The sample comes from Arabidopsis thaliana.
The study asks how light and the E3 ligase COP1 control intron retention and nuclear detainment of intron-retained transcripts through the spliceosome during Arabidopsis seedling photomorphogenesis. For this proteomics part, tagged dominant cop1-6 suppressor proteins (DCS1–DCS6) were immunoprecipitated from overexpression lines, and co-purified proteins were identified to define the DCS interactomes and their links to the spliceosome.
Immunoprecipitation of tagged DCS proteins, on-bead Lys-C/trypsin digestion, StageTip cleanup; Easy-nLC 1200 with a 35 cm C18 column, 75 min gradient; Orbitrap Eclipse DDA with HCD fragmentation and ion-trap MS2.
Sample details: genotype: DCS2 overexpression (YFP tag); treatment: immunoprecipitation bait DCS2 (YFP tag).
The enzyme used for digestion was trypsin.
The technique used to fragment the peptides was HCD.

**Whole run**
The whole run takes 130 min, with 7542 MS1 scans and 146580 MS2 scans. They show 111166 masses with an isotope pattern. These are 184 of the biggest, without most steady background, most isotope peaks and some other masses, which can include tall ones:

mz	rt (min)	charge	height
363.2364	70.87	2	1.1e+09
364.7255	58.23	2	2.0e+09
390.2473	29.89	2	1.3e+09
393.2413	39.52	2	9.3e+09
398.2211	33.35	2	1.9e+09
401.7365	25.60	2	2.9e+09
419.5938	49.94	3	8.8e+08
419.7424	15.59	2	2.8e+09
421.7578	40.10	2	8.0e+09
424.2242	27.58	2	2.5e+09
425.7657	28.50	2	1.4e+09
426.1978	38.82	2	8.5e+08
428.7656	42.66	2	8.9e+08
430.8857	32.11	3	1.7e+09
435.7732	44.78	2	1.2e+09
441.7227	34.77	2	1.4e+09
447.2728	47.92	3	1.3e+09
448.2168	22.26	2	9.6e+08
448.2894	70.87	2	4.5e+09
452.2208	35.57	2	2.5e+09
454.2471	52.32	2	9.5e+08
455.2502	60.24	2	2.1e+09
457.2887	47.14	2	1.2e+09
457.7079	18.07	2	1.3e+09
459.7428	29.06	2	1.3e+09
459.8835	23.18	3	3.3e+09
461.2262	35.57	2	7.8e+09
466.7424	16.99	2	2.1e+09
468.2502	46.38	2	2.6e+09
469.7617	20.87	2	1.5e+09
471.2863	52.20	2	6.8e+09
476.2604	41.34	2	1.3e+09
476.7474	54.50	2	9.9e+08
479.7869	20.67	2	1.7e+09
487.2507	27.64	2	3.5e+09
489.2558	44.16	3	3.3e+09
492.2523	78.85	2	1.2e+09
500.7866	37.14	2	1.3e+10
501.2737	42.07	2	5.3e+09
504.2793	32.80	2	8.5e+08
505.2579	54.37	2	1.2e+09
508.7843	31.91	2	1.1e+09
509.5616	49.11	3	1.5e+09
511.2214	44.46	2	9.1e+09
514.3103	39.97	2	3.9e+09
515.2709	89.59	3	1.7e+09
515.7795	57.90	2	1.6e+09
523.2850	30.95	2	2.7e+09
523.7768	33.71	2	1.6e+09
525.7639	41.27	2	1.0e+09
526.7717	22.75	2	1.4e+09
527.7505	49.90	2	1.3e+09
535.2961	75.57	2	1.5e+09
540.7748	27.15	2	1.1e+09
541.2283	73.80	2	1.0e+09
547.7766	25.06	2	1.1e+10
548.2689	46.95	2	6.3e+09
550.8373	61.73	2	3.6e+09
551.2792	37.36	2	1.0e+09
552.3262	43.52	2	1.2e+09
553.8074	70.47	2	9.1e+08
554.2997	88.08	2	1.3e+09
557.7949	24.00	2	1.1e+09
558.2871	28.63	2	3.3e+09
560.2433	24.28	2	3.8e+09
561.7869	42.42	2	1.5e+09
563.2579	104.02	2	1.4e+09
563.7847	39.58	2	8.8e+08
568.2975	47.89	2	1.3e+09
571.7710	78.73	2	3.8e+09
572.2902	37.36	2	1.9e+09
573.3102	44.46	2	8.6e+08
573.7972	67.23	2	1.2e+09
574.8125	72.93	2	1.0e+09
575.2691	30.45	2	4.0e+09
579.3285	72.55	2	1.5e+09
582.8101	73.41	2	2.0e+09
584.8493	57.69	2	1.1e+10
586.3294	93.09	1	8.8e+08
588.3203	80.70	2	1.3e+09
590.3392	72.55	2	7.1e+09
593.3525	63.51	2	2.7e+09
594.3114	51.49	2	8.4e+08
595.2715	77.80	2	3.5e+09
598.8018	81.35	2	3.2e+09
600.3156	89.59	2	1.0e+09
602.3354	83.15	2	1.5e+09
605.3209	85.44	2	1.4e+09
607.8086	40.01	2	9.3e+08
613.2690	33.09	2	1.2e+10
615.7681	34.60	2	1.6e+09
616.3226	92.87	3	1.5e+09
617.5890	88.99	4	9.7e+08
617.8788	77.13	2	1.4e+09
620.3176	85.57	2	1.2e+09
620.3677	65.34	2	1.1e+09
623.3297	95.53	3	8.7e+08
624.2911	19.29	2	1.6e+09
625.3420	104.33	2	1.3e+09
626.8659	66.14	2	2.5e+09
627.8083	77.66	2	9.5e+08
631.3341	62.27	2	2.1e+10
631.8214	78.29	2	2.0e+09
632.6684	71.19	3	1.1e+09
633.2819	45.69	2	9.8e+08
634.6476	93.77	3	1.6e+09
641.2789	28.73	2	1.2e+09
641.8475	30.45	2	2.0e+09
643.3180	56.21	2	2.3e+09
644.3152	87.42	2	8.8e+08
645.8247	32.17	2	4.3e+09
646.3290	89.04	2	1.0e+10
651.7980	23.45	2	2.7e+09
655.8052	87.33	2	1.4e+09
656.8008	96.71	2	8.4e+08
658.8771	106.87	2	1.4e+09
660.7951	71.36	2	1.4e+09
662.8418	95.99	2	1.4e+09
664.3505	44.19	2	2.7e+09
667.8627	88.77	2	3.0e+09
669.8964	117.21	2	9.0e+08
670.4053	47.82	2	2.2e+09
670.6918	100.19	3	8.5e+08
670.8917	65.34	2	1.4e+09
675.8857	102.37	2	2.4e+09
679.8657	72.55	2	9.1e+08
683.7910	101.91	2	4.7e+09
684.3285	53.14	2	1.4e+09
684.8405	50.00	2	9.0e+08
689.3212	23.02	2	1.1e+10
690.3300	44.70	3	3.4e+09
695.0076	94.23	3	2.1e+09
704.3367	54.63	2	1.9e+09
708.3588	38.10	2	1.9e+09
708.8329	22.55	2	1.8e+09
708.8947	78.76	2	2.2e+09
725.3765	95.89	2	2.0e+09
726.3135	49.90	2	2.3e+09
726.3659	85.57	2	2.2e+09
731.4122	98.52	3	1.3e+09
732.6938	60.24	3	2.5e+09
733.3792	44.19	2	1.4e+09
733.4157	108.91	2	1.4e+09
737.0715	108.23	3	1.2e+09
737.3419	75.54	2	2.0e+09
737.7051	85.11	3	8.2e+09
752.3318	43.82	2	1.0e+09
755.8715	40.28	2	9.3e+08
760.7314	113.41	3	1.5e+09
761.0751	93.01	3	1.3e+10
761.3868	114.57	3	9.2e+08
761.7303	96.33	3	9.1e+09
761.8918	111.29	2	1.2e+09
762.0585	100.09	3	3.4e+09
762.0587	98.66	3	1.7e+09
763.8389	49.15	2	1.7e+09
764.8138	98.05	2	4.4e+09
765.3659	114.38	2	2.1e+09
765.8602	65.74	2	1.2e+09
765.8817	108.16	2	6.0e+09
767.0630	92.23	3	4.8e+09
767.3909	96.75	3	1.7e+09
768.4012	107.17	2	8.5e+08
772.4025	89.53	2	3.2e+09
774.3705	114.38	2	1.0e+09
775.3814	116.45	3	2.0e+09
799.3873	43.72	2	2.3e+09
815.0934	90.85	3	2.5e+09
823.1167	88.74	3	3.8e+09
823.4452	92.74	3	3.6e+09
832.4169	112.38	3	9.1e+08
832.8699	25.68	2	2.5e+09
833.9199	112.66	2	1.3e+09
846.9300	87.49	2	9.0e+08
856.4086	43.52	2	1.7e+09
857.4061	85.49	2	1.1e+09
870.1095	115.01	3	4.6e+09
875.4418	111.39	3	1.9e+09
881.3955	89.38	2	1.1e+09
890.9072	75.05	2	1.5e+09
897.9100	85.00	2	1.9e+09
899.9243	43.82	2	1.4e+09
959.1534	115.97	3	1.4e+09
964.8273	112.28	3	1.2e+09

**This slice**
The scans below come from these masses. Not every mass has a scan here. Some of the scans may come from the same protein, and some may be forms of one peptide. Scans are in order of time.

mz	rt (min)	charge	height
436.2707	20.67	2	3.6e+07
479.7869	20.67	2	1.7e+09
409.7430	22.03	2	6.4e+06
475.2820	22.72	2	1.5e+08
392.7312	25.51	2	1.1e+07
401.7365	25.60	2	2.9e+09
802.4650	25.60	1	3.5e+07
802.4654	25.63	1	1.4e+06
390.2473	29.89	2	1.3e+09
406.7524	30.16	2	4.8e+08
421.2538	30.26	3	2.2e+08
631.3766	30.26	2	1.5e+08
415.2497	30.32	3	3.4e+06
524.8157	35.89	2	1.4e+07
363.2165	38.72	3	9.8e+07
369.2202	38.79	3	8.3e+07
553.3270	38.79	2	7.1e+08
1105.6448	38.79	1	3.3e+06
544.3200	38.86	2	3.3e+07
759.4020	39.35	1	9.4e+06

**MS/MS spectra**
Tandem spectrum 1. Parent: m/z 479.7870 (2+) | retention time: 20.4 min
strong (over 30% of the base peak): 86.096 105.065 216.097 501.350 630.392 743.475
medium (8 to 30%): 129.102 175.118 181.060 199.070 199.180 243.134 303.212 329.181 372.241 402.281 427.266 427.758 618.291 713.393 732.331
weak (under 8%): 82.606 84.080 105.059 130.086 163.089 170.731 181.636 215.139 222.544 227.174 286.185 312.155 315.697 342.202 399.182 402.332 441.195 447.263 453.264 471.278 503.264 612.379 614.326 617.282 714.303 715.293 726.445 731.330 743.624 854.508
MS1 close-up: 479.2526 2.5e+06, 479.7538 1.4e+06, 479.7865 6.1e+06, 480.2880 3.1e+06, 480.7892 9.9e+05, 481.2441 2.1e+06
Leading candidate: SQLEVVKR
Confidence: very high, 99%
Assignments:
* 175.118 = y1
* 303.212 = y2
* 402.281 = y3
* 501.350 = y4
* 630.392 = y5
* 315.697 = y5++
* 743.475 = y6
* 372.241 = y6++
* 216.097 = b2
* 329.181 = b3
* 286.185 = y2-NH3
* 612.379 = y5-H2O
* 726.445 = y6-NH3
* 854.508 = y7-NH3
* 427.266 = y7-H2O++
* 427.758 = y7-NH3++
* 199.070 = b2-NH3
* 312.155 = b3-NH3
* 441.195 = b4-NH3
* 471.278 = precursor-NH3++
* 215.139 = int. LE-CO
* 243.134 = int. LE
* 342.202 = int. LEV
* 84.080 = K-NH3 immonium
* 86.096 = L/I immonium

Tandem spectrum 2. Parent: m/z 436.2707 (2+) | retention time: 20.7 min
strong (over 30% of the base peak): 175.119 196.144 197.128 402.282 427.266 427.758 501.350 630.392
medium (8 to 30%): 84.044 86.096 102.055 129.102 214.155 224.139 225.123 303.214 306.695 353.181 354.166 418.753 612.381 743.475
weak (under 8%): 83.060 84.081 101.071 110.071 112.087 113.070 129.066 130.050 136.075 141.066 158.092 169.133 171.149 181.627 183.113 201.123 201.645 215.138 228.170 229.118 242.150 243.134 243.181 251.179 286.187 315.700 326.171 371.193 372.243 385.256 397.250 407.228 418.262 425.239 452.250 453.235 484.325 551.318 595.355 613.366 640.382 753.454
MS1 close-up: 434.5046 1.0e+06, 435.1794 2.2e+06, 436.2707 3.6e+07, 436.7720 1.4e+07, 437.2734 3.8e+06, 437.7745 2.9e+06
Against scan 1, this peptide measures about 87.03 Da lighter. The two peak together, so the shorter may have broken off the longer in the ion source. Shared peaks include scan 1's y1, y2, y3, y4, y5, y5++, y6 and y6++. Shifted by that mass: that scan's b3 to 242.150 (b2 here).
Leading candidate: QLEVVKR
Confidence: very high, 99%
Assignments:
* 175.119 = y1
* 303.214 = y2
* 402.282 = y3
* 501.350 = y4
* 251.179 = y4++
* 630.392 = y5
* 315.700 = y5++
* 743.475 = y6
* 372.243 = y6++
* 242.150 = b2
* 371.193 = b3
* 158.092 = y1-NH3
* 286.187 = y2-NH3
* 385.256 = y3-NH3
* 484.325 = y4-NH3
* 612.381 = y5-H2O
* 613.366 = y5-NH3
* 306.695 = y5-H2O++
* 224.139 = b2-H2O
* 225.123 = b2-NH3
* 353.181 = b3-H2O
* 354.166 = b3-NH3
* 452.250 = b4-H2O
* 453.235 = b4-NH3
* 551.318 = b5-H2O
* 101.071 = a1
* 214.155 = a2
* 427.266 = precursor-H2O++
* 427.758 = precursor-NH3++
* 201.123 = int. EV-CO
* 215.138 = int. LE-CO
* 228.170 = int. VK
* 229.118 = int. EV
* 243.134 = int. LE
* 84.044 = E-H2O immonium
* 84.081 = K-NH3 immonium
* 86.096 = L/I immonium
* 102.055 = E immonium
* 112.087 = R-NH3 immonium

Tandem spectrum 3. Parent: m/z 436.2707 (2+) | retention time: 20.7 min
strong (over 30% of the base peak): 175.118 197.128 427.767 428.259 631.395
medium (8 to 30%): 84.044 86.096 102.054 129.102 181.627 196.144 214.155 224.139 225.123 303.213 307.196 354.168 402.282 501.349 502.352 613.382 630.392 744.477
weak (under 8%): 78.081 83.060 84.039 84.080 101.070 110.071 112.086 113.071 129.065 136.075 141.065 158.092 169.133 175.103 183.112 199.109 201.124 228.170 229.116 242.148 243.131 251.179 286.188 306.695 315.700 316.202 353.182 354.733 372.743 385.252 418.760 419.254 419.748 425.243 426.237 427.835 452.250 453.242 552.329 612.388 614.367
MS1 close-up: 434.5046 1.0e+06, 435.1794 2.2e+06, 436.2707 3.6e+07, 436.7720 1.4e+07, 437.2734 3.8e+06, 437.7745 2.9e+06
Same precursor as scan 2 and at about the same time. Shared peaks include that scan's b2, y1, y2, y3, y4, y4++, y5 and y5++.
Leading candidate: QLEVVKR
Confidence: very high, 99%
Assignments:
* 175.118 = y1
* 303.213 = y2
* 402.282 = y3
* 501.349 = y4
* 251.179 = y4++
* 630.392 = y5
* 315.700 = y5++
* 242.148 = b2
* 158.092 = y1-NH3
* 286.188 = y2-NH3
* 385.252 = y3-NH3
* 612.388 = y5-H2O
* 306.695 = y5-H2O++
* 224.139 = b2-H2O
* 225.123 = b2-NH3
* 353.182 = b3-H2O
* 354.168 = b3-NH3
* 452.250 = b4-H2O
* 101.070 = a1
* 214.155 = a2
* 201.124 = int. EV-CO
* 228.170 = int. VK
* 229.116 = int. EV
* 84.044 = E-H2O immonium
* 84.080 = K-NH3 immonium
* 86.096 = L/I immonium
* 102.054 = E immonium
* 112.086 = R-NH3 immonium

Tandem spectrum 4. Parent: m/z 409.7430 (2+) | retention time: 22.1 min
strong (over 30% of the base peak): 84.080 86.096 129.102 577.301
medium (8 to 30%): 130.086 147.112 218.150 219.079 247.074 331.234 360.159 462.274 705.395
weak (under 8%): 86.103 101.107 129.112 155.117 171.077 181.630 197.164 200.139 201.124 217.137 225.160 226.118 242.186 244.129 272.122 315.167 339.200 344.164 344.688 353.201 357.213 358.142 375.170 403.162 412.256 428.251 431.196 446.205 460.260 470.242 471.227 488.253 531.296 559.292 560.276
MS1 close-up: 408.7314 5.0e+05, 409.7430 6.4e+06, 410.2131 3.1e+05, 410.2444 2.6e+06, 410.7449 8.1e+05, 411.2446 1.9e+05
Leading candidate: LKDMLAK
Confidence: high, 90%
Next best: LKDMIAK (very low, 5%)
Mass alone cannot separate the I and L versions.
Assignments (first sequence):
* 147.112 = y1
* 218.150 = y2
* 331.234 = y3
* 462.274 = y4
* 577.301 = y5
* 705.395 = y6
* 353.201 = y6++
* 242.186 = b2
* 357.213 = b3
* 488.253 = b4
* 129.102 = y1-H2O
* 130.086 = y1-NH3
* 200.139 = y2-H2O
* 201.124 = y2-NH3
* 559.292 = y5-H2O
* 560.276 = y5-NH3
* 344.688 = y6-NH3++
* 225.160 = b2-NH3
* 339.200 = b3-H2O
* 470.242 = b4-H2O
* 471.227 = b4-NH3
* 460.260 = a4
* 219.079 = int. DM-CO
* 244.129 = int. KD
* 247.074 = int. DM
* 360.159 = int. DML
* 375.170 = int. KDM
* 431.196 = int. DMLA
* 84.080 = K-NH3 immonium
* 86.096 = L/I immonium
* 101.107 = K immonium

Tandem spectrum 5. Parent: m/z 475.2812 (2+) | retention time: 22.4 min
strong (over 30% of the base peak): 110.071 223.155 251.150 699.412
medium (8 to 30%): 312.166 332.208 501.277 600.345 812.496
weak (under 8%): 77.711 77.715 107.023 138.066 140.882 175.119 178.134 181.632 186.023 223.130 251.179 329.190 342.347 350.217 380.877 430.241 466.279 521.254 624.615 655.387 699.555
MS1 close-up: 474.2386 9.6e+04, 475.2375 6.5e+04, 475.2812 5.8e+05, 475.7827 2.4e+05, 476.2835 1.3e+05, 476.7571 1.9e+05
Leading candidate: HIVVATPGR
Confidence: very high, 99%
Assignments:
* 175.119 = y1
* 329.190 = y3
* 430.241 = y4
* 501.277 = y5
* 600.345 = y6
* 699.412 = y7
* 812.496 = y8
* 251.150 = b2
* 350.217 = b3
* 312.166 = y3-NH3
* 332.208 = b3-H2O
* 223.155 = a2
* 466.279 = precursor-H2O++
* 110.071 = H immonium

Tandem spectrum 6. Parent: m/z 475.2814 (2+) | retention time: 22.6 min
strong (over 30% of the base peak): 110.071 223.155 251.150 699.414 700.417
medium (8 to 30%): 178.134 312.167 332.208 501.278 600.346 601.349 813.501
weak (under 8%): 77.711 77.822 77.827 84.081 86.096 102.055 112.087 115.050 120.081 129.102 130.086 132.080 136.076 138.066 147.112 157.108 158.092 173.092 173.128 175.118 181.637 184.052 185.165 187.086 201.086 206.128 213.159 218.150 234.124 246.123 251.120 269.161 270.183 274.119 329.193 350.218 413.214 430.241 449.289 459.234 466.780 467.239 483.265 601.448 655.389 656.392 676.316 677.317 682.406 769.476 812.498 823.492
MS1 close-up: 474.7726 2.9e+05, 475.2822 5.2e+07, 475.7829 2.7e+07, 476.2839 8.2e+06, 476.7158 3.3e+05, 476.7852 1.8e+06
Same precursor as scan 5 and at about the same time. Shared peaks include that scan's b3, y1, y3, y4, y5, y6, y7 and y8.
Leading candidate: HIVVATPGR
Confidence: very high, 99%
Assignments:
* 175.118 = y1
* 329.193 = y3
* 430.241 = y4
* 501.278 = y5
* 600.346 = y6
* 699.414 = y7
* 812.498 = y8
* 251.150 = b2
* 350.218 = b3
* 449.289 = b4
* 157.108 = y1-H2O
* 158.092 = y1-NH3
* 312.167 = y3-NH3
* 413.214 = y4-NH3
* 483.265 = y5-H2O
* 332.208 = b3-H2O
* 700.417 = b7-H2O
* 223.155 = a2
* 173.092 = int. AT
* 185.165 = int. IV-CO
* 213.159 = int. IV
* 270.183 = int. VVA
* 86.096 = L/I immonium
* 110.071 = H immonium
* 112.087 = R-NH3 immonium

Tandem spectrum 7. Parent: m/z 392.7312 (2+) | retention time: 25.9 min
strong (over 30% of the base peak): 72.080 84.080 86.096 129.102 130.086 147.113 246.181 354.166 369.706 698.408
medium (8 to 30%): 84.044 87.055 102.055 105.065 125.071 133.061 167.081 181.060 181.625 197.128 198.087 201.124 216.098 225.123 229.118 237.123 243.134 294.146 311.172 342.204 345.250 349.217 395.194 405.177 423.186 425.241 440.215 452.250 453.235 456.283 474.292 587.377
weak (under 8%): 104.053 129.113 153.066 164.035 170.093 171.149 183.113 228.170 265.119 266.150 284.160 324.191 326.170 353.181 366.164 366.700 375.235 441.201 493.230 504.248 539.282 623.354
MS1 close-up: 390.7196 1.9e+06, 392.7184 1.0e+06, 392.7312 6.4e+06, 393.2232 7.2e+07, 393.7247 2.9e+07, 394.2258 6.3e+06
Leading candidate: S(-18.01)QLEVVK
Confidence: high, 90%
Assignments:
* 147.113 = y1
* 246.181 = y2
* 345.250 = y3
* 474.292 = y4
* 587.377 = y5
* 198.087 = b2
* 311.172 = b3
* 440.215 = b4
* 539.282 = b5
* 129.102 = y1-H2O
* 130.086 = y1-NH3
* 228.170 = y2-H2O
* 456.283 = y4-H2O
* 698.408 = y6-NH3
* 349.217 = y6-H2O++
* 181.060 = b2-NH3
* 294.146 = b3-NH3
* 423.186 = b4-NH3
* 170.093 = a2
* 201.124 = int. EV-CO
* 225.123 = int. LE-H2O
* 229.118 = int. EV
* 243.134 = int. LE
* 324.191 = int. LEV-H2O
* 342.204 = int. LEV
* 72.080 = V immonium
* 84.044 = E-H2O immonium
* 84.080 = K-NH3 immonium
* 86.096 = L/I immonium
* 102.055 = E immonium

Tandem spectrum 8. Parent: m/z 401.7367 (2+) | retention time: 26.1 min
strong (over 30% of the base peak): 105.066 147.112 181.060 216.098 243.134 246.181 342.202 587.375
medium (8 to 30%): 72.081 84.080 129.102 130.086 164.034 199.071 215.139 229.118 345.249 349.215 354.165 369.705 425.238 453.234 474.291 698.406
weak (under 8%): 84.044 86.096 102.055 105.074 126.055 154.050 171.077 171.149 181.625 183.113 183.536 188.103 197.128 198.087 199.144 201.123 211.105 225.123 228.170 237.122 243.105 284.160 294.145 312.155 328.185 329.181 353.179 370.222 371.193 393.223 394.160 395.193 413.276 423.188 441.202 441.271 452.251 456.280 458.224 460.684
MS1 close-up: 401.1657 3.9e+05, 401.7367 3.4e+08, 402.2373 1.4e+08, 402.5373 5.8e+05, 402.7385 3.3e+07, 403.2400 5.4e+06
Compared with scan 7, the neutral mass is about 18.01 Da heavier. Recurring here: scan 7's y1, y2, y3, y4 and y5. Moved by the same mass: that scan's b2 to 216.098, b3 to 329.181, b4 to 458.224.
Leading candidate: SQLEVVK
Confidence: very high, 99%
Assignments:
* 147.112 = y1
* 246.181 = y2
* 345.249 = y3
* 474.291 = y4
* 587.375 = y5
* 216.098 = b2
* 329.181 = b3
* 458.224 = b4
* 129.102 = y1-H2O
* 130.086 = y1-NH3
* 228.170 = y2-H2O
* 456.280 = y4-H2O
* 698.406 = y6-NH3
* 349.215 = y6-H2O++
* 198.087 = b2-H2O
* 199.071 = b2-NH3
* 312.155 = b3-NH3
* 441.202 = b4-NH3
* 188.103 = a2
* 393.223 = precursor-NH3++
* 171.149 = int. VV-CO
* 199.144 = int. VV
* 201.123 = int. EV-CO
* 211.105 = int. EV-H2O
* 215.139 = int. LE-CO
* 225.123 = int. LE-H2O
* 229.118 = int. EV
* 243.134 = int. LE
* 328.185 = int. EVV
* 342.202 = int. LEV
* 353.179 = int. QLE-H2O
* 371.193 = int. QLE
* 441.271 = int. LEVV
* 72.081 = V immonium
* 84.044 = E-H2O immonium
* 84.080 = K-NH3 immonium
* 86.096 = L/I immonium
* 102.055 = E immonium

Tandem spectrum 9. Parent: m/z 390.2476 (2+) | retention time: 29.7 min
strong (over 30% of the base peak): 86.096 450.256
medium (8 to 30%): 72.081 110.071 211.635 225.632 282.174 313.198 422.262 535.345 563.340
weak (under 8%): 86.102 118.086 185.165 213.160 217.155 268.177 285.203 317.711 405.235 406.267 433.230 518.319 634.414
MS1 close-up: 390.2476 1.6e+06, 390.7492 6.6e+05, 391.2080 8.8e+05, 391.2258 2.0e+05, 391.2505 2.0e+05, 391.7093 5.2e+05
Leading candidate: RGVHIVV
Confidence: high, 95%
Assignments:
* 118.086 = y1
* 217.155 = y2
* 313.198 = b3
* 450.256 = b4
* 225.632 = b4++
* 563.340 = b5
* 282.174 = b5++
* 433.230 = b4-NH3
* 285.203 = a3
* 422.262 = a4
* 535.345 = a5
* 185.165 = int. IV-CO
* 213.160 = int. IV
* 72.081 = V immonium
* 86.096 = L/I immonium
* 110.071 = H immonium

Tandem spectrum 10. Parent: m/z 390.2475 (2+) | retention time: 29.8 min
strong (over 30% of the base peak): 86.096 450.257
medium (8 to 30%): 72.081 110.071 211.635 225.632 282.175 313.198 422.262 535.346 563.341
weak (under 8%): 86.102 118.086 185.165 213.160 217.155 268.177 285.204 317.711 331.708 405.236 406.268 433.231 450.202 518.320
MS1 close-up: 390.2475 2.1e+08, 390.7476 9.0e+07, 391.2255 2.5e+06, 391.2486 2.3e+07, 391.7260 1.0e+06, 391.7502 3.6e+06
Same precursor as scan 9 and at about the same time. Shared peaks include that scan's b3, b4, b4++, b5, b5++, y1 and y2.
Leading candidate: RGVHIVV
Confidence: high, 90%
Assignments:
* 118.086 = y1
* 217.155 = y2
* 313.198 = b3
* 450.257 = b4
* 225.632 = b4++
* 563.341 = b5
* 282.175 = b5++
* 331.708 = b6++
* 433.231 = b4-NH3
* 285.204 = a3
* 422.262 = a4
* 535.346 = a5
* 185.165 = int. IV-CO
* 213.160 = int. IV
* 72.081 = V immonium
* 86.096 = L/I immonium
* 110.071 = H immonium

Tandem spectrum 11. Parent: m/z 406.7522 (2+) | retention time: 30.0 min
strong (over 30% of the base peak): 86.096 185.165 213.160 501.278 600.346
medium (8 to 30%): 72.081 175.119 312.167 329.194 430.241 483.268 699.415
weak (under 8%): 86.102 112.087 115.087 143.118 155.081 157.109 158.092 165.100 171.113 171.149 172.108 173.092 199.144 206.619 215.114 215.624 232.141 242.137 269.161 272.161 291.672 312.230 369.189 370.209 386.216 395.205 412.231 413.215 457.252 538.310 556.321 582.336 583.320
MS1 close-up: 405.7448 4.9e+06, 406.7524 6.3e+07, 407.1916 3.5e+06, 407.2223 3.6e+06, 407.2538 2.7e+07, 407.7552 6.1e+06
Against scan 5, this peptide measures about 137.06 Da lighter. Recurring here: that scan's y1, y3, y4, y5, y6 and y7. Shifted by that mass: scan 5's b3 to 213.160 (b2 here).
Leading candidate: IVVATPGR
Confidence: very high, 99%
Assignments:
* 175.119 = y1
* 232.141 = y2
* 329.194 = y3
* 430.241 = y4
* 215.624 = y4++
* 501.278 = y5
* 600.346 = y6
* 699.415 = y7
* 213.160 = b2
* 312.230 = b3
* 157.109 = y1-H2O
* 158.092 = y1-NH3
* 215.114 = y2-NH3
* 312.167 = y3-NH3
* 412.231 = y4-H2O
* 413.215 = y4-NH3
* 206.619 = y4-H2O++
* 483.268 = y5-H2O
* 242.137 = y5-H2O++
* 582.336 = y6-H2O
* 583.320 = y6-NH3
* 291.672 = y6-H2O++
* 185.165 = a2
* 143.118 = int. VA-CO
* 155.081 = int. PG
* 171.113 = int. VA
* 171.149 = int. VV-CO
* 173.092 = int. AT
* 199.144 = int. VV
* 272.161 = int. VAT
* 72.081 = V immonium
* 86.096 = L/I immonium
* 112.087 = R-NH3 immonium

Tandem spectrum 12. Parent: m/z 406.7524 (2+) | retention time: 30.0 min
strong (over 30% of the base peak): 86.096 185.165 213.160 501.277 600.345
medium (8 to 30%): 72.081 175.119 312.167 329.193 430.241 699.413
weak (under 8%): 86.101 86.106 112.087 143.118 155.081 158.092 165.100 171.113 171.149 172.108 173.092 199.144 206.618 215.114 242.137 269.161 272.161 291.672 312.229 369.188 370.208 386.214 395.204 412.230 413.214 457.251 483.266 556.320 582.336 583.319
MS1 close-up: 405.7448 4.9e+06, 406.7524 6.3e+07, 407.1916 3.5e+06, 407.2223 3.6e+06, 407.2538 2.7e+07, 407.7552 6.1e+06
The same precursor as scan 11 and at about the same time. Shared peaks include scan 11's b2, b3, y1, y3, y4, y5, y6 and y7.
Leading candidate: IVVATPGR
Confidence: very high, 99%
Assignments:
* 175.119 = y1
* 329.193 = y3
* 430.241 = y4
* 501.277 = y5
* 600.345 = y6
* 699.413 = y7
* 213.160 = b2
* 312.229 = b3
* 158.092 = y1-NH3
* 215.114 = y2-NH3
* 312.167 = y3-NH3
* 412.230 = y4-H2O
* 413.214 = y4-NH3
* 206.618 = y4-H2O++
* 483.266 = y5-H2O
* 242.137 = y5-H2O++
* 582.336 = y6-H2O
* 583.319 = y6-NH3
* 291.672 = y6-H2O++
* 185.165 = a2
* 143.118 = int. VA-CO
* 155.081 = int. PG
* 171.113 = int. VA
* 171.149 = int. VV-CO
* 173.092 = int. AT
* 199.144 = int. VV
* 272.161 = int. VAT
* 72.081 = V immonium
* 86.096 = L/I immonium
* 112.087 = R-NH3 immonium

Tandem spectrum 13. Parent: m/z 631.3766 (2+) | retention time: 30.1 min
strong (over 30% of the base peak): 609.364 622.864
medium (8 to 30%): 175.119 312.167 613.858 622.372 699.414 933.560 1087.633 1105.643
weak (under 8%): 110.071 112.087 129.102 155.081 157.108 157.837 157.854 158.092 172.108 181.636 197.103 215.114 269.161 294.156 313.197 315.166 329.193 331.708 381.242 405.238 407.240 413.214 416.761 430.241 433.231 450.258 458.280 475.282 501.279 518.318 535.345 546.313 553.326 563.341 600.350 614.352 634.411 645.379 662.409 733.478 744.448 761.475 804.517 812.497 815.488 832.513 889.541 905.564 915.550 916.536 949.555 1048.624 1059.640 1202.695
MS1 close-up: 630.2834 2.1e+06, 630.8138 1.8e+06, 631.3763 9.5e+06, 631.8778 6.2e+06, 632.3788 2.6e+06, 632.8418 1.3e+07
Against scan 6, this peptide measures about 312.19 Da heavier. Recurring here: that scan's y1, y3, y4, y5, y6, y7 and y8. Shifted by that mass: that scan's b2 to 563.341 (b5 here), b3 to 662.409 (b6 here), b4 to 761.475 (b7 here).
Leading candidate: RGVHIVVATPGR
Confidence: very high, 99%
Assignments:
* 175.119 = y1
* 329.193 = y3
* 430.241 = y4
* 501.279 = y5
* 600.350 = y6
* 699.414 = y7
* 812.497 = y8
* 949.555 = y9
* 475.282 = y9++
* 1048.624 = y10
* 1105.643 = y11
* 553.326 = y11++
* 313.197 = b3
* 450.258 = b4
* 563.341 = b5
* 662.409 = b6
* 331.708 = b6++
* 761.475 = b7
* 381.242 = b7++
* 832.513 = b8
* 416.761 = b8++
* 933.560 = b9
* 1087.633 = b11
* 157.108 = y1-H2O
* 158.092 = y1-NH3
* 215.114 = y2-NH3
* 312.167 = y3-NH3
* 413.214 = y4-NH3
* 197.103 = b2-NH3
* 433.231 = b4-NH3
* 546.313 = b5-NH3
* 645.379 = b6-NH3
* 744.448 = b7-NH3
* 815.488 = b8-NH3
* 915.550 = b9-H2O
* 916.536 = b9-NH3
* 458.280 = b9-H2O++
* 535.345 = a5
* 634.411 = a6
* 733.478 = a7
* 804.517 = a8
* 905.564 = a9
* 1059.640 = a11
* 622.372 = precursor-H2O++
* 622.864 = precursor-NH3++
* 155.081 = int. PG
* 294.156 = int. GVH
* 407.240 = int. GVHI
* 110.071 = H immonium
* 112.087 = R-NH3 immonium

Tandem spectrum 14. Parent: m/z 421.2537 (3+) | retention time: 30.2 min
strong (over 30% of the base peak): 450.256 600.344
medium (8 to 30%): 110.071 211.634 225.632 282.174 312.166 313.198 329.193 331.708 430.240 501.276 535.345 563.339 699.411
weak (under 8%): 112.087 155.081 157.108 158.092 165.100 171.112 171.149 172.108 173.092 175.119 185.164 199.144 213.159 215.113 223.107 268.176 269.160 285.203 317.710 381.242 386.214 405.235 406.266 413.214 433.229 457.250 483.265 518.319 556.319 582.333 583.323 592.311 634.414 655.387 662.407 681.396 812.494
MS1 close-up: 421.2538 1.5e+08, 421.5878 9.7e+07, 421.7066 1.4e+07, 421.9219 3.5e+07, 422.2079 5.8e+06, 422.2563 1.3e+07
Same neutral mass as scan 13, in a different charge state and at about the same time. The peaks in common include scan 13's b7++, y1, y3, y4, y5, y6, y7 and y8.
Leading candidate: RGVHIVVATPGR
Confidence: very high, 99%
Assignments:
* 175.119 = y1
* 329.193 = y3
* 165.100 = y3++
* 430.240 = y4
* 501.276 = y5
* 600.344 = y6
* 699.411 = y7
* 812.494 = y8
* 313.198 = b3
* 450.256 = b4
* 225.632 = b4++
* 563.339 = b5
* 282.174 = b5++
* 662.407 = b6
* 331.708 = b6++
* 381.242 = b7++
* 157.108 = y1-H2O
* 158.092 = y1-NH3
* 215.113 = y2-NH3
* 312.166 = y3-NH3
* 413.214 = y4-NH3
* 483.265 = y5-H2O
* 582.333 = y6-H2O
* 583.323 = y6-NH3
* 681.396 = y7-H2O
* 433.229 = b4-NH3
* 285.203 = a3
* 535.345 = a5
* 634.414 = a6
* 155.081 = int. PG
* 171.112 = int. VA
* 171.149 = int. VV-CO
* 173.092 = int. AT
* 185.164 = int. IV-CO
* 199.144 = int. VV
* 213.159 = int. IV
* 110.071 = H immonium
* 112.087 = R-NH3 immonium

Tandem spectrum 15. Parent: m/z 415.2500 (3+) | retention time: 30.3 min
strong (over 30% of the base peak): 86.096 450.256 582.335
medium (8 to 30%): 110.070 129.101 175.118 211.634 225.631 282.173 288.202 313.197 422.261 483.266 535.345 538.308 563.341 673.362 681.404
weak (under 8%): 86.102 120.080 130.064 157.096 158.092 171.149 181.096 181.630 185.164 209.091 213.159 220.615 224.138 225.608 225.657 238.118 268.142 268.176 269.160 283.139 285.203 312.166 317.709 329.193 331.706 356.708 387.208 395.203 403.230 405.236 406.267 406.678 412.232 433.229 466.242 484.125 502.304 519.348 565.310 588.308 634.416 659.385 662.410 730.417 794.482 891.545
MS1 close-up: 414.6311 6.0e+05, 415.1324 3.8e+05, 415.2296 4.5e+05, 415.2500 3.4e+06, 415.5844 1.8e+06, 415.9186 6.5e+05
Compared with scan 13, this peptide measures about 18.01 Da lighter. Shared peaks include scan 13's b3, b4, b5, b6, b6++, y1 and y3. Shifted by that mass: scan 13's y4 to 412.232, y5 to 483.266, y6 to 582.335, y7 to 681.404, y8 to 794.482.
Leading candidate: RGVHIVVAT(-18.01)PGR
Confidence: high, 90%
Assignments:
* 175.118 = y1
* 329.193 = y3
* 412.232 = y4
* 483.266 = y5
* 582.335 = y6
* 681.404 = y7
* 794.482 = y8
* 313.197 = b3
* 450.256 = b4
* 225.631 = b4++
* 563.341 = b5
* 282.173 = b5++
* 662.410 = b6
* 331.706 = b6++
* 158.092 = y1-NH3
* 312.166 = y3-NH3
* 395.203 = y4-NH3
* 466.242 = y5-NH3
* 565.310 = y6-NH3
* 433.229 = b4-NH3
* 285.203 = a3
* 422.261 = a4
* 535.345 = a5
* 634.416 = a6
* 129.101 = int. GV-CO
* 157.096 = int. GV
* 181.096 = int. T(-18.01)P
* 185.164 = int. IV-CO
* 213.159 = int. IV
* 238.118 = int. T(-18.01)PG
* 86.096 = L/I immonium
* 110.070 = H immonium

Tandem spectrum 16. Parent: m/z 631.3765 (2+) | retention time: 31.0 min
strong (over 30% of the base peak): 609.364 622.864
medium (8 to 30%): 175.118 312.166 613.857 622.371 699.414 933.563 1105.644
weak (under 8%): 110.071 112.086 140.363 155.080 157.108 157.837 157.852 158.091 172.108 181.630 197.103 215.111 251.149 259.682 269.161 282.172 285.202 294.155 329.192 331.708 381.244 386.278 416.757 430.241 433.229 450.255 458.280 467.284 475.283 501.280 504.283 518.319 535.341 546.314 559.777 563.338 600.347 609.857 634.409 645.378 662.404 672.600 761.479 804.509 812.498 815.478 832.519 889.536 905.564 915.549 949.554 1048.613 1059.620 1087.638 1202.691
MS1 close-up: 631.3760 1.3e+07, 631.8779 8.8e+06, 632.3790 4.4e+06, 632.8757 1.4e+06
Same precursor as scan 13. The peaks in common include that scan's y5, y6, y7, y8, y9, y9++, y10 and y11.
Leading candidate: RGVHIVVATPGR
Confidence: very high, 99%
Assignments:
* 175.118 = y1
* 329.192 = y3
* 430.241 = y4
* 501.280 = y5
* 600.347 = y6
* 699.414 = y7
* 812.498 = y8
* 949.554 = y9
* 475.283 = y9++
* 1048.613 = y10
* 1105.644 = y11
* 450.255 = b4
* 563.338 = b5
* 662.404 = b6
* 331.708 = b6++
* 761.479 = b7
* 381.244 = b7++
* 832.519 = b8
* 416.757 = b8++
* 933.563 = b9
* 467.284 = b9++
* 1087.638 = b11
* 157.108 = y1-H2O
* 158.091 = y1-NH3
* 215.111 = y2-NH3
* 312.166 = y3-NH3
* 197.103 = b2-NH3
* 433.229 = b4-NH3
* 546.314 = b5-NH3
* 645.378 = b6-NH3
* 815.478 = b8-NH3
* 915.549 = b9-H2O
* 458.280 = b9-H2O++
* 285.202 = a3
* 905.564 = a9
* 622.371 = precursor-H2O++
* 622.864 = precursor-NH3++
* 155.080 = int. PG
* 251.149 = int. HI
* 294.155 = int. GVH
* 110.071 = H immonium
* 112.086 = R-NH3 immonium

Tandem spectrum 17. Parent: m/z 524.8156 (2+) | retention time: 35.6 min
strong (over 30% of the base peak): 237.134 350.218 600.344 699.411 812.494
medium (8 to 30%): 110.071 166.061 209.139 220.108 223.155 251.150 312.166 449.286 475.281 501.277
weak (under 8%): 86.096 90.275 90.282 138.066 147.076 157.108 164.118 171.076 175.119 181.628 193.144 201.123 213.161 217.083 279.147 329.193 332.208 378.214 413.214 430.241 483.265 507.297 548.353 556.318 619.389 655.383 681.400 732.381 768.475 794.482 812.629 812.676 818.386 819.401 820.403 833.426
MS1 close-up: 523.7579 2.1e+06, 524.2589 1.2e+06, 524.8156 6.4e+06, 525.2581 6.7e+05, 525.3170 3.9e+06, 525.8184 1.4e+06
Relative to scan 6, the neutral mass is about 99.07 Da heavier. Shared peaks include scan 6's y1, y3, y4, y5, y6, y7 and y8. Moved by the same mass: that scan's b2 to 350.218 (b3 here), b3 to 449.286 (b4 here), b4 to 548.353 (b5 here).
Leading candidate: VHIVVATPGR
Confidence: very high, 99%
Assignments:
* 175.119 = y1
* 329.193 = y3
* 430.241 = y4
* 501.277 = y5
* 600.344 = y6
* 699.411 = y7
* 812.494 = y8
* 475.281 = y9++
* 237.134 = b2
* 350.218 = b3
* 449.286 = b4
* 548.353 = b5
* 619.389 = b6
* 157.108 = y1-H2O
* 312.166 = y3-NH3
* 413.214 = y4-NH3
* 483.265 = y5-H2O
* 681.400 = y7-H2O
* 794.482 = y8-H2O
* 332.208 = b3-H2O
* 209.139 = a2
* 213.161 = int. IV
* 223.155 = int. HI-CO
* 251.150 = int. HI
* 86.096 = L/I immonium
* 110.071 = H immonium

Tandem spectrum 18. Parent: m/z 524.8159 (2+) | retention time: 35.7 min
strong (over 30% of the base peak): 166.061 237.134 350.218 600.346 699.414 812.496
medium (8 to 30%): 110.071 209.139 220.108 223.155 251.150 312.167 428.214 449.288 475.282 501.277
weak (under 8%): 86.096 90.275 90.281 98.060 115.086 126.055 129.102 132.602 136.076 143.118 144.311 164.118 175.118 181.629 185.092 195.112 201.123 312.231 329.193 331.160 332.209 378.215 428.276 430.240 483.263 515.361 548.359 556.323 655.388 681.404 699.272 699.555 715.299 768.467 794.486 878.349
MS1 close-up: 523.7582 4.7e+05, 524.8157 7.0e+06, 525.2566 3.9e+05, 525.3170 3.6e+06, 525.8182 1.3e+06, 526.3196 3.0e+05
Same precursor as scan 17 and at about the same time. Recurring here: scan 17's y1, y3, y4, y5, y6, y7, y8 and y9++.
Leading candidate: VHIVVATPGR
Confidence: very high, 99%
Assignments:
* 175.118 = y1
* 329.193 = y3
* 430.240 = y4
* 501.277 = y5
* 600.346 = y6
* 699.414 = y7
* 812.496 = y8
* 475.282 = y9++
* 237.134 = b2
* 350.218 = b3
* 449.288 = b4
* 548.359 = b5
* 312.167 = y3-NH3
* 483.263 = y5-H2O
* 681.404 = y7-H2O
* 794.486 = y8-H2O
* 332.209 = b3-H2O
* 209.139 = a2
* 223.155 = int. HI-CO
* 251.150 = int. HI
* 86.096 = L/I immonium
* 110.071 = H immonium

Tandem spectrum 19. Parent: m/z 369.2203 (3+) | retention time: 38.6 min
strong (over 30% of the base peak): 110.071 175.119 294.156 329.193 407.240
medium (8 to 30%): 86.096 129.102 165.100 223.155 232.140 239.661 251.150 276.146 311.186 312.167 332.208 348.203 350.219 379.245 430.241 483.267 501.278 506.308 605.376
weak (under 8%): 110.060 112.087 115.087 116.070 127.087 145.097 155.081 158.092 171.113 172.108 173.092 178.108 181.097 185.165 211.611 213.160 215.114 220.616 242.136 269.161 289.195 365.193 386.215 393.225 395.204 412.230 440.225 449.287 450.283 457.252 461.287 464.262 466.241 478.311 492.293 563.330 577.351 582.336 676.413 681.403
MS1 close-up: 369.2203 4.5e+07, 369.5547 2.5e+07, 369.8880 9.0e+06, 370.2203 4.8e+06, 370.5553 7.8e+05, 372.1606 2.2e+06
Against scan 18, this peptide measures about 57.02 Da heavier. The peaks in common include that scan's y1, y3, y4 and y5. Shifted by that mass: that scan's b2 to 294.156 (b3 here), b3 to 407.240 (b4 here), b4 to 506.308 (b5 here), b5 to 605.376 (b6 here).
Leading candidate: GVHIVVATPGR
Confidence: very high, 99%
Assignments:
* 175.119 = y1
* 232.140 = y2
* 329.193 = y3
* 165.100 = y3++
* 430.241 = y4
* 501.278 = y5
* 294.156 = b3
* 407.240 = b4
* 506.308 = b5
* 605.376 = b6
* 676.413 = b7
* 158.092 = y1-NH3
* 215.114 = y2-NH3
* 312.167 = y3-NH3
* 412.230 = y4-H2O
* 483.267 = y5-H2O
* 242.136 = y5-H2O++
* 582.336 = y6-H2O
* 681.403 = y7-H2O
* 276.146 = b3-H2O
* 129.102 = a2
* 379.245 = a4
* 478.311 = a5
* 127.087 = int. PG-CO
* 145.097 = int. AT-CO
* 155.081 = int. PG
* 171.113 = int. VA
* 173.092 = int. AT
* 185.165 = int. IV-CO
* 213.160 = int. IV
* 223.155 = int. HI-CO
* 251.150 = int. HI
* 350.219 = int. VHI
* 449.287 = int. VHIV
* 86.096 = L/I immonium
* 110.071 = H immonium
* 112.087 = R-NH3 immonium

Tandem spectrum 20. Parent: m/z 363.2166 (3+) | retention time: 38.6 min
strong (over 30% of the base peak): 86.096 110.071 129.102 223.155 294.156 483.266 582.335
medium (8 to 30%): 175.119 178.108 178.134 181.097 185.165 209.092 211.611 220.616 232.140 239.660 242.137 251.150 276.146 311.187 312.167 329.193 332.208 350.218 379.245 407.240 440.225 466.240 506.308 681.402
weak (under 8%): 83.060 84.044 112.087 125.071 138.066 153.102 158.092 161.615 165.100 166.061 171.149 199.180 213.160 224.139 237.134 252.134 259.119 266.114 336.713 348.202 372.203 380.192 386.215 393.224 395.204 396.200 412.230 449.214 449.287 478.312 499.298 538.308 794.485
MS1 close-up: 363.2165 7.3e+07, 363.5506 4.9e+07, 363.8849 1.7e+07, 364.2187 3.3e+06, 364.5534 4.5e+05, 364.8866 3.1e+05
Against scan 19, this peptide measures about 18.01 Da lighter. Shared peaks include that scan's b3, b4, b5, y1, y2, y3 and y3++. Moved by the same mass: that scan's y4 to 412.230, y5 to 483.266.
Leading candidate: GVHIVVAT(-18.01)PGR
Confidence: high, 90%
Assignments:
* 175.119 = y1
* 232.140 = y2
* 329.193 = y3
* 165.100 = y3++
* 412.230 = y4
* 483.266 = y5
* 242.137 = y5++
* 582.335 = y6
* 681.402 = y7
* 794.485 = y8
* 311.187 = y9+++
* 294.156 = b3
* 407.240 = b4
* 506.308 = b5
* 158.092 = y1-NH3
* 312.167 = y3-NH3
* 395.204 = y4-NH3
* 466.240 = y5-NH3
* 276.146 = b3-H2O
* 129.102 = a2
* 379.245 = a4
* 478.312 = a5
* 153.102 = int. T(-18.01)P-CO
* 181.097 = int. T(-18.01)P
* 185.165 = int. IV-CO
* 213.160 = int. IV
* 223.155 = int. HI-CO
* 237.134 = int. VH
* 251.150 = int. HI
* 252.134 = int. AT(-18.01)P
* 350.218 = int. VHI
* 449.287 = int. VHIV
* 86.096 = L/I immonium
* 110.071 = H immonium
* 112.087 = R-NH3 immonium

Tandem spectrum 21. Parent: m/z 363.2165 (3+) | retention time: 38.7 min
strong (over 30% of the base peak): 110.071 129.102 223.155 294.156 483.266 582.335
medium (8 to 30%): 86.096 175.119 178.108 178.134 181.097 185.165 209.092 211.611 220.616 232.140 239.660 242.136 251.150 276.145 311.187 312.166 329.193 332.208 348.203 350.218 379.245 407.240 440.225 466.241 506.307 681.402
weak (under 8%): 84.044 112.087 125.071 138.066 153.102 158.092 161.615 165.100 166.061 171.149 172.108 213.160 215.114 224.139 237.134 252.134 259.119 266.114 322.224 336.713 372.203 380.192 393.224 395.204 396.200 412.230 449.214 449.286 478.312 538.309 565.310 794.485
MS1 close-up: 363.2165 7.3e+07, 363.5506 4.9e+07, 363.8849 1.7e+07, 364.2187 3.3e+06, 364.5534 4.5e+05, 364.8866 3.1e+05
The same precursor as scan 20 and at about the same time. The peaks in common include scan 20's y3++, y4, y5, y5++, y6, y7, y8 and y9+++.
Leading candidate: GVHIVVAT(-18.01)PGR
Confidence: high, 90%
Assignments:
* 175.119 = y1
* 232.140 = y2
* 329.193 = y3
* 165.100 = y3++
* 412.230 = y4
* 483.266 = y5
* 242.136 = y5++
* 582.335 = y6
* 681.402 = y7
* 794.485 = y8
* 311.187 = y9+++
* 294.156 = b3
* 407.240 = b4
* 506.307 = b5
* 158.092 = y1-NH3
* 215.114 = y2-NH3
* 312.166 = y3-NH3
* 395.204 = y4-NH3
* 466.241 = y5-NH3
* 565.310 = y6-NH3
* 276.145 = b3-H2O
* 129.102 = a2
* 379.245 = a4
* 478.312 = a5
* 153.102 = int. T(-18.01)P-CO
* 181.097 = int. T(-18.01)P
* 185.165 = int. IV-CO
* 213.160 = int. IV
* 223.155 = int. HI-CO
* 237.134 = int. VH
* 251.150 = int. HI
* 252.134 = int. AT(-18.01)P
* 350.218 = int. VHI
* 449.286 = int. VHIV
* 86.096 = L/I immonium
* 110.071 = H immonium
* 112.087 = R-NH3 immonium

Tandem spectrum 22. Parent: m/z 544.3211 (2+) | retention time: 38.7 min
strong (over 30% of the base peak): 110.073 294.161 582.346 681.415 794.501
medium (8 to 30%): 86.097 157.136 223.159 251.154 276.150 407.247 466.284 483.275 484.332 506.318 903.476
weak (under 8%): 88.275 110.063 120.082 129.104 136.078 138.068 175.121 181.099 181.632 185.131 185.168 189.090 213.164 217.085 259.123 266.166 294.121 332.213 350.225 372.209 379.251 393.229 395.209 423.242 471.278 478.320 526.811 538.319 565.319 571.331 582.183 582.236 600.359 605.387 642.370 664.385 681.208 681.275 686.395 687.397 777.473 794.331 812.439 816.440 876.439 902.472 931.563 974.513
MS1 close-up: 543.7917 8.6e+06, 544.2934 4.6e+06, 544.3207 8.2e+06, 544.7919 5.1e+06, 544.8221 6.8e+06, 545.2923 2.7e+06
The same neutral mass as scan 21, in a different charge state and at about the same time. Shared peaks include scan 21's b3, b4, b5, y1, y5, y6, y7 and y8.
Leading candidate: GVHIVVAT(-18.01)PGR
Confidence: moderate, 80%
Next best: anything else (very low, 20%)
Assignments:
* 175.121 = y1
* 483.275 = y5
* 582.346 = y6
* 681.415 = y7
* 794.501 = y8
* 931.563 = y9
* 466.284 = y9++
* 294.161 = b3
* 407.247 = b4
* 506.318 = b5
* 605.387 = b6
* 395.209 = y4-NH3
* 565.319 = y6-NH3
* 664.385 = y7-NH3
* 777.473 = y8-NH3
* 276.150 = b3-H2O
* 129.104 = a2
* 266.166 = a3
* 379.251 = a4
* 478.320 = a5
* 181.099 = int. T(-18.01)P
* 185.168 = int. IV-CO
* 213.164 = int. IV
* 223.159 = int. HI-CO
* 251.154 = int. HI
* 350.225 = int. VHI
* 86.097 = L/I immonium
* 110.073 = H immonium

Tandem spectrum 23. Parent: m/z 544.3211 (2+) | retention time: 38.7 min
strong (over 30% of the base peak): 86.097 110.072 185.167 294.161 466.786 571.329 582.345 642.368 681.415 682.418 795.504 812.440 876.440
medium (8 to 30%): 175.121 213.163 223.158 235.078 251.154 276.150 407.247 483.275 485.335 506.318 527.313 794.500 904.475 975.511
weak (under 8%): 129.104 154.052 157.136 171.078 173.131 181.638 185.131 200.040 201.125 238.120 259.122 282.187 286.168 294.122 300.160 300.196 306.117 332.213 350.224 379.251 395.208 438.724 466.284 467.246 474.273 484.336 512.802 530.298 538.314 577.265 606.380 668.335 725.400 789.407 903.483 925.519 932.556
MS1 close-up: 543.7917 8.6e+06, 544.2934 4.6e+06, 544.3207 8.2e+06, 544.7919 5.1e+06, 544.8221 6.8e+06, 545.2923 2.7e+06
Same neutral mass as scan 21, in a different charge state and at about the same time. Recurring here: that scan's b3, b4, b5, y1, y5, y6, y7 and y8.
Leading candidate: GVHIVVAT(-18.01)PGR
Confidence: high, 85%
Next best: anything else (very low, 15%)
Assignments:
* 175.121 = y1
* 483.275 = y5
* 582.345 = y6
* 681.415 = y7
* 794.500 = y8
* 466.284 = y9++
* 294.161 = b3
* 407.247 = b4
* 506.318 = b5
* 395.208 = y4-NH3
* 276.150 = b3-H2O
* 129.104 = a2
* 379.251 = a4
* 350.224 = int. VHI
* 86.097 = L/I immonium
* 110.072 = H immonium

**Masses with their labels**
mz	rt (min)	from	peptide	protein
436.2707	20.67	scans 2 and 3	QLEVVKR	RH35
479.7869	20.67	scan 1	SQLEVVKR	RH35
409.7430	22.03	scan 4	LKDMLAK	RH35 (or a close relative)
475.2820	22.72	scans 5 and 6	HIVVATPGR	RH35 (or a close relative)
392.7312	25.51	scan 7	S(-18.01)QLEVVK	RH35 (or a close relative)
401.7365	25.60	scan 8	SQLEVVK	RH35 (or a close relative)
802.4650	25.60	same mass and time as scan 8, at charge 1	SQLEVVK	RH35 (or a close relative)
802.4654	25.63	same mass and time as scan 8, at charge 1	SQLEVVK	RH35 (or a close relative)
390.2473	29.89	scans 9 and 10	RGVHIVV	RH35
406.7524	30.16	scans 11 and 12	IVVATPGR	RH35 (or a close relative)
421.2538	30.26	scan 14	RGVHIVVATPGR	RH35
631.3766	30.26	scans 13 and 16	RGVHIVVATPGR	RH35
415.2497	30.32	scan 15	RGVHIVVAT(-18.01)PGR	RH35
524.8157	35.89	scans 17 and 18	VHIVVATPGR	RH35 (or a close relative)
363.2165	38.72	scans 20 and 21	GVHIVVAT(-18.01)PGR	RH35 (or a close relative)
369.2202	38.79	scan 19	GVHIVVATPGR	RH35 (or a close relative)
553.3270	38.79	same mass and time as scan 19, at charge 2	GVHIVVATPGR	RH35 (or a close relative)
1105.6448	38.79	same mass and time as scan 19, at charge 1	GVHIVVATPGR	RH35 (or a close relative)
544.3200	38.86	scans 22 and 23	GVHIVVAT(-18.01)PGR	RH35 (or a close relative)
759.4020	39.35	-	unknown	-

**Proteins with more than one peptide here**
- Scans 1, 2, 3, 4, 5, 6, 7, 8, 9, 10, 11, 12, 13, 14, 15, 16, 17, 18, 19, 20, 21 and 23: 10 peptides of DEAD-box ATP-dependent RNA helicase 35 (RH35, Q9LU46). These scans cover residues 270-295 of its 591 residues. 6 of the peptides could also come from a close relative. Scan 22 may belong here too.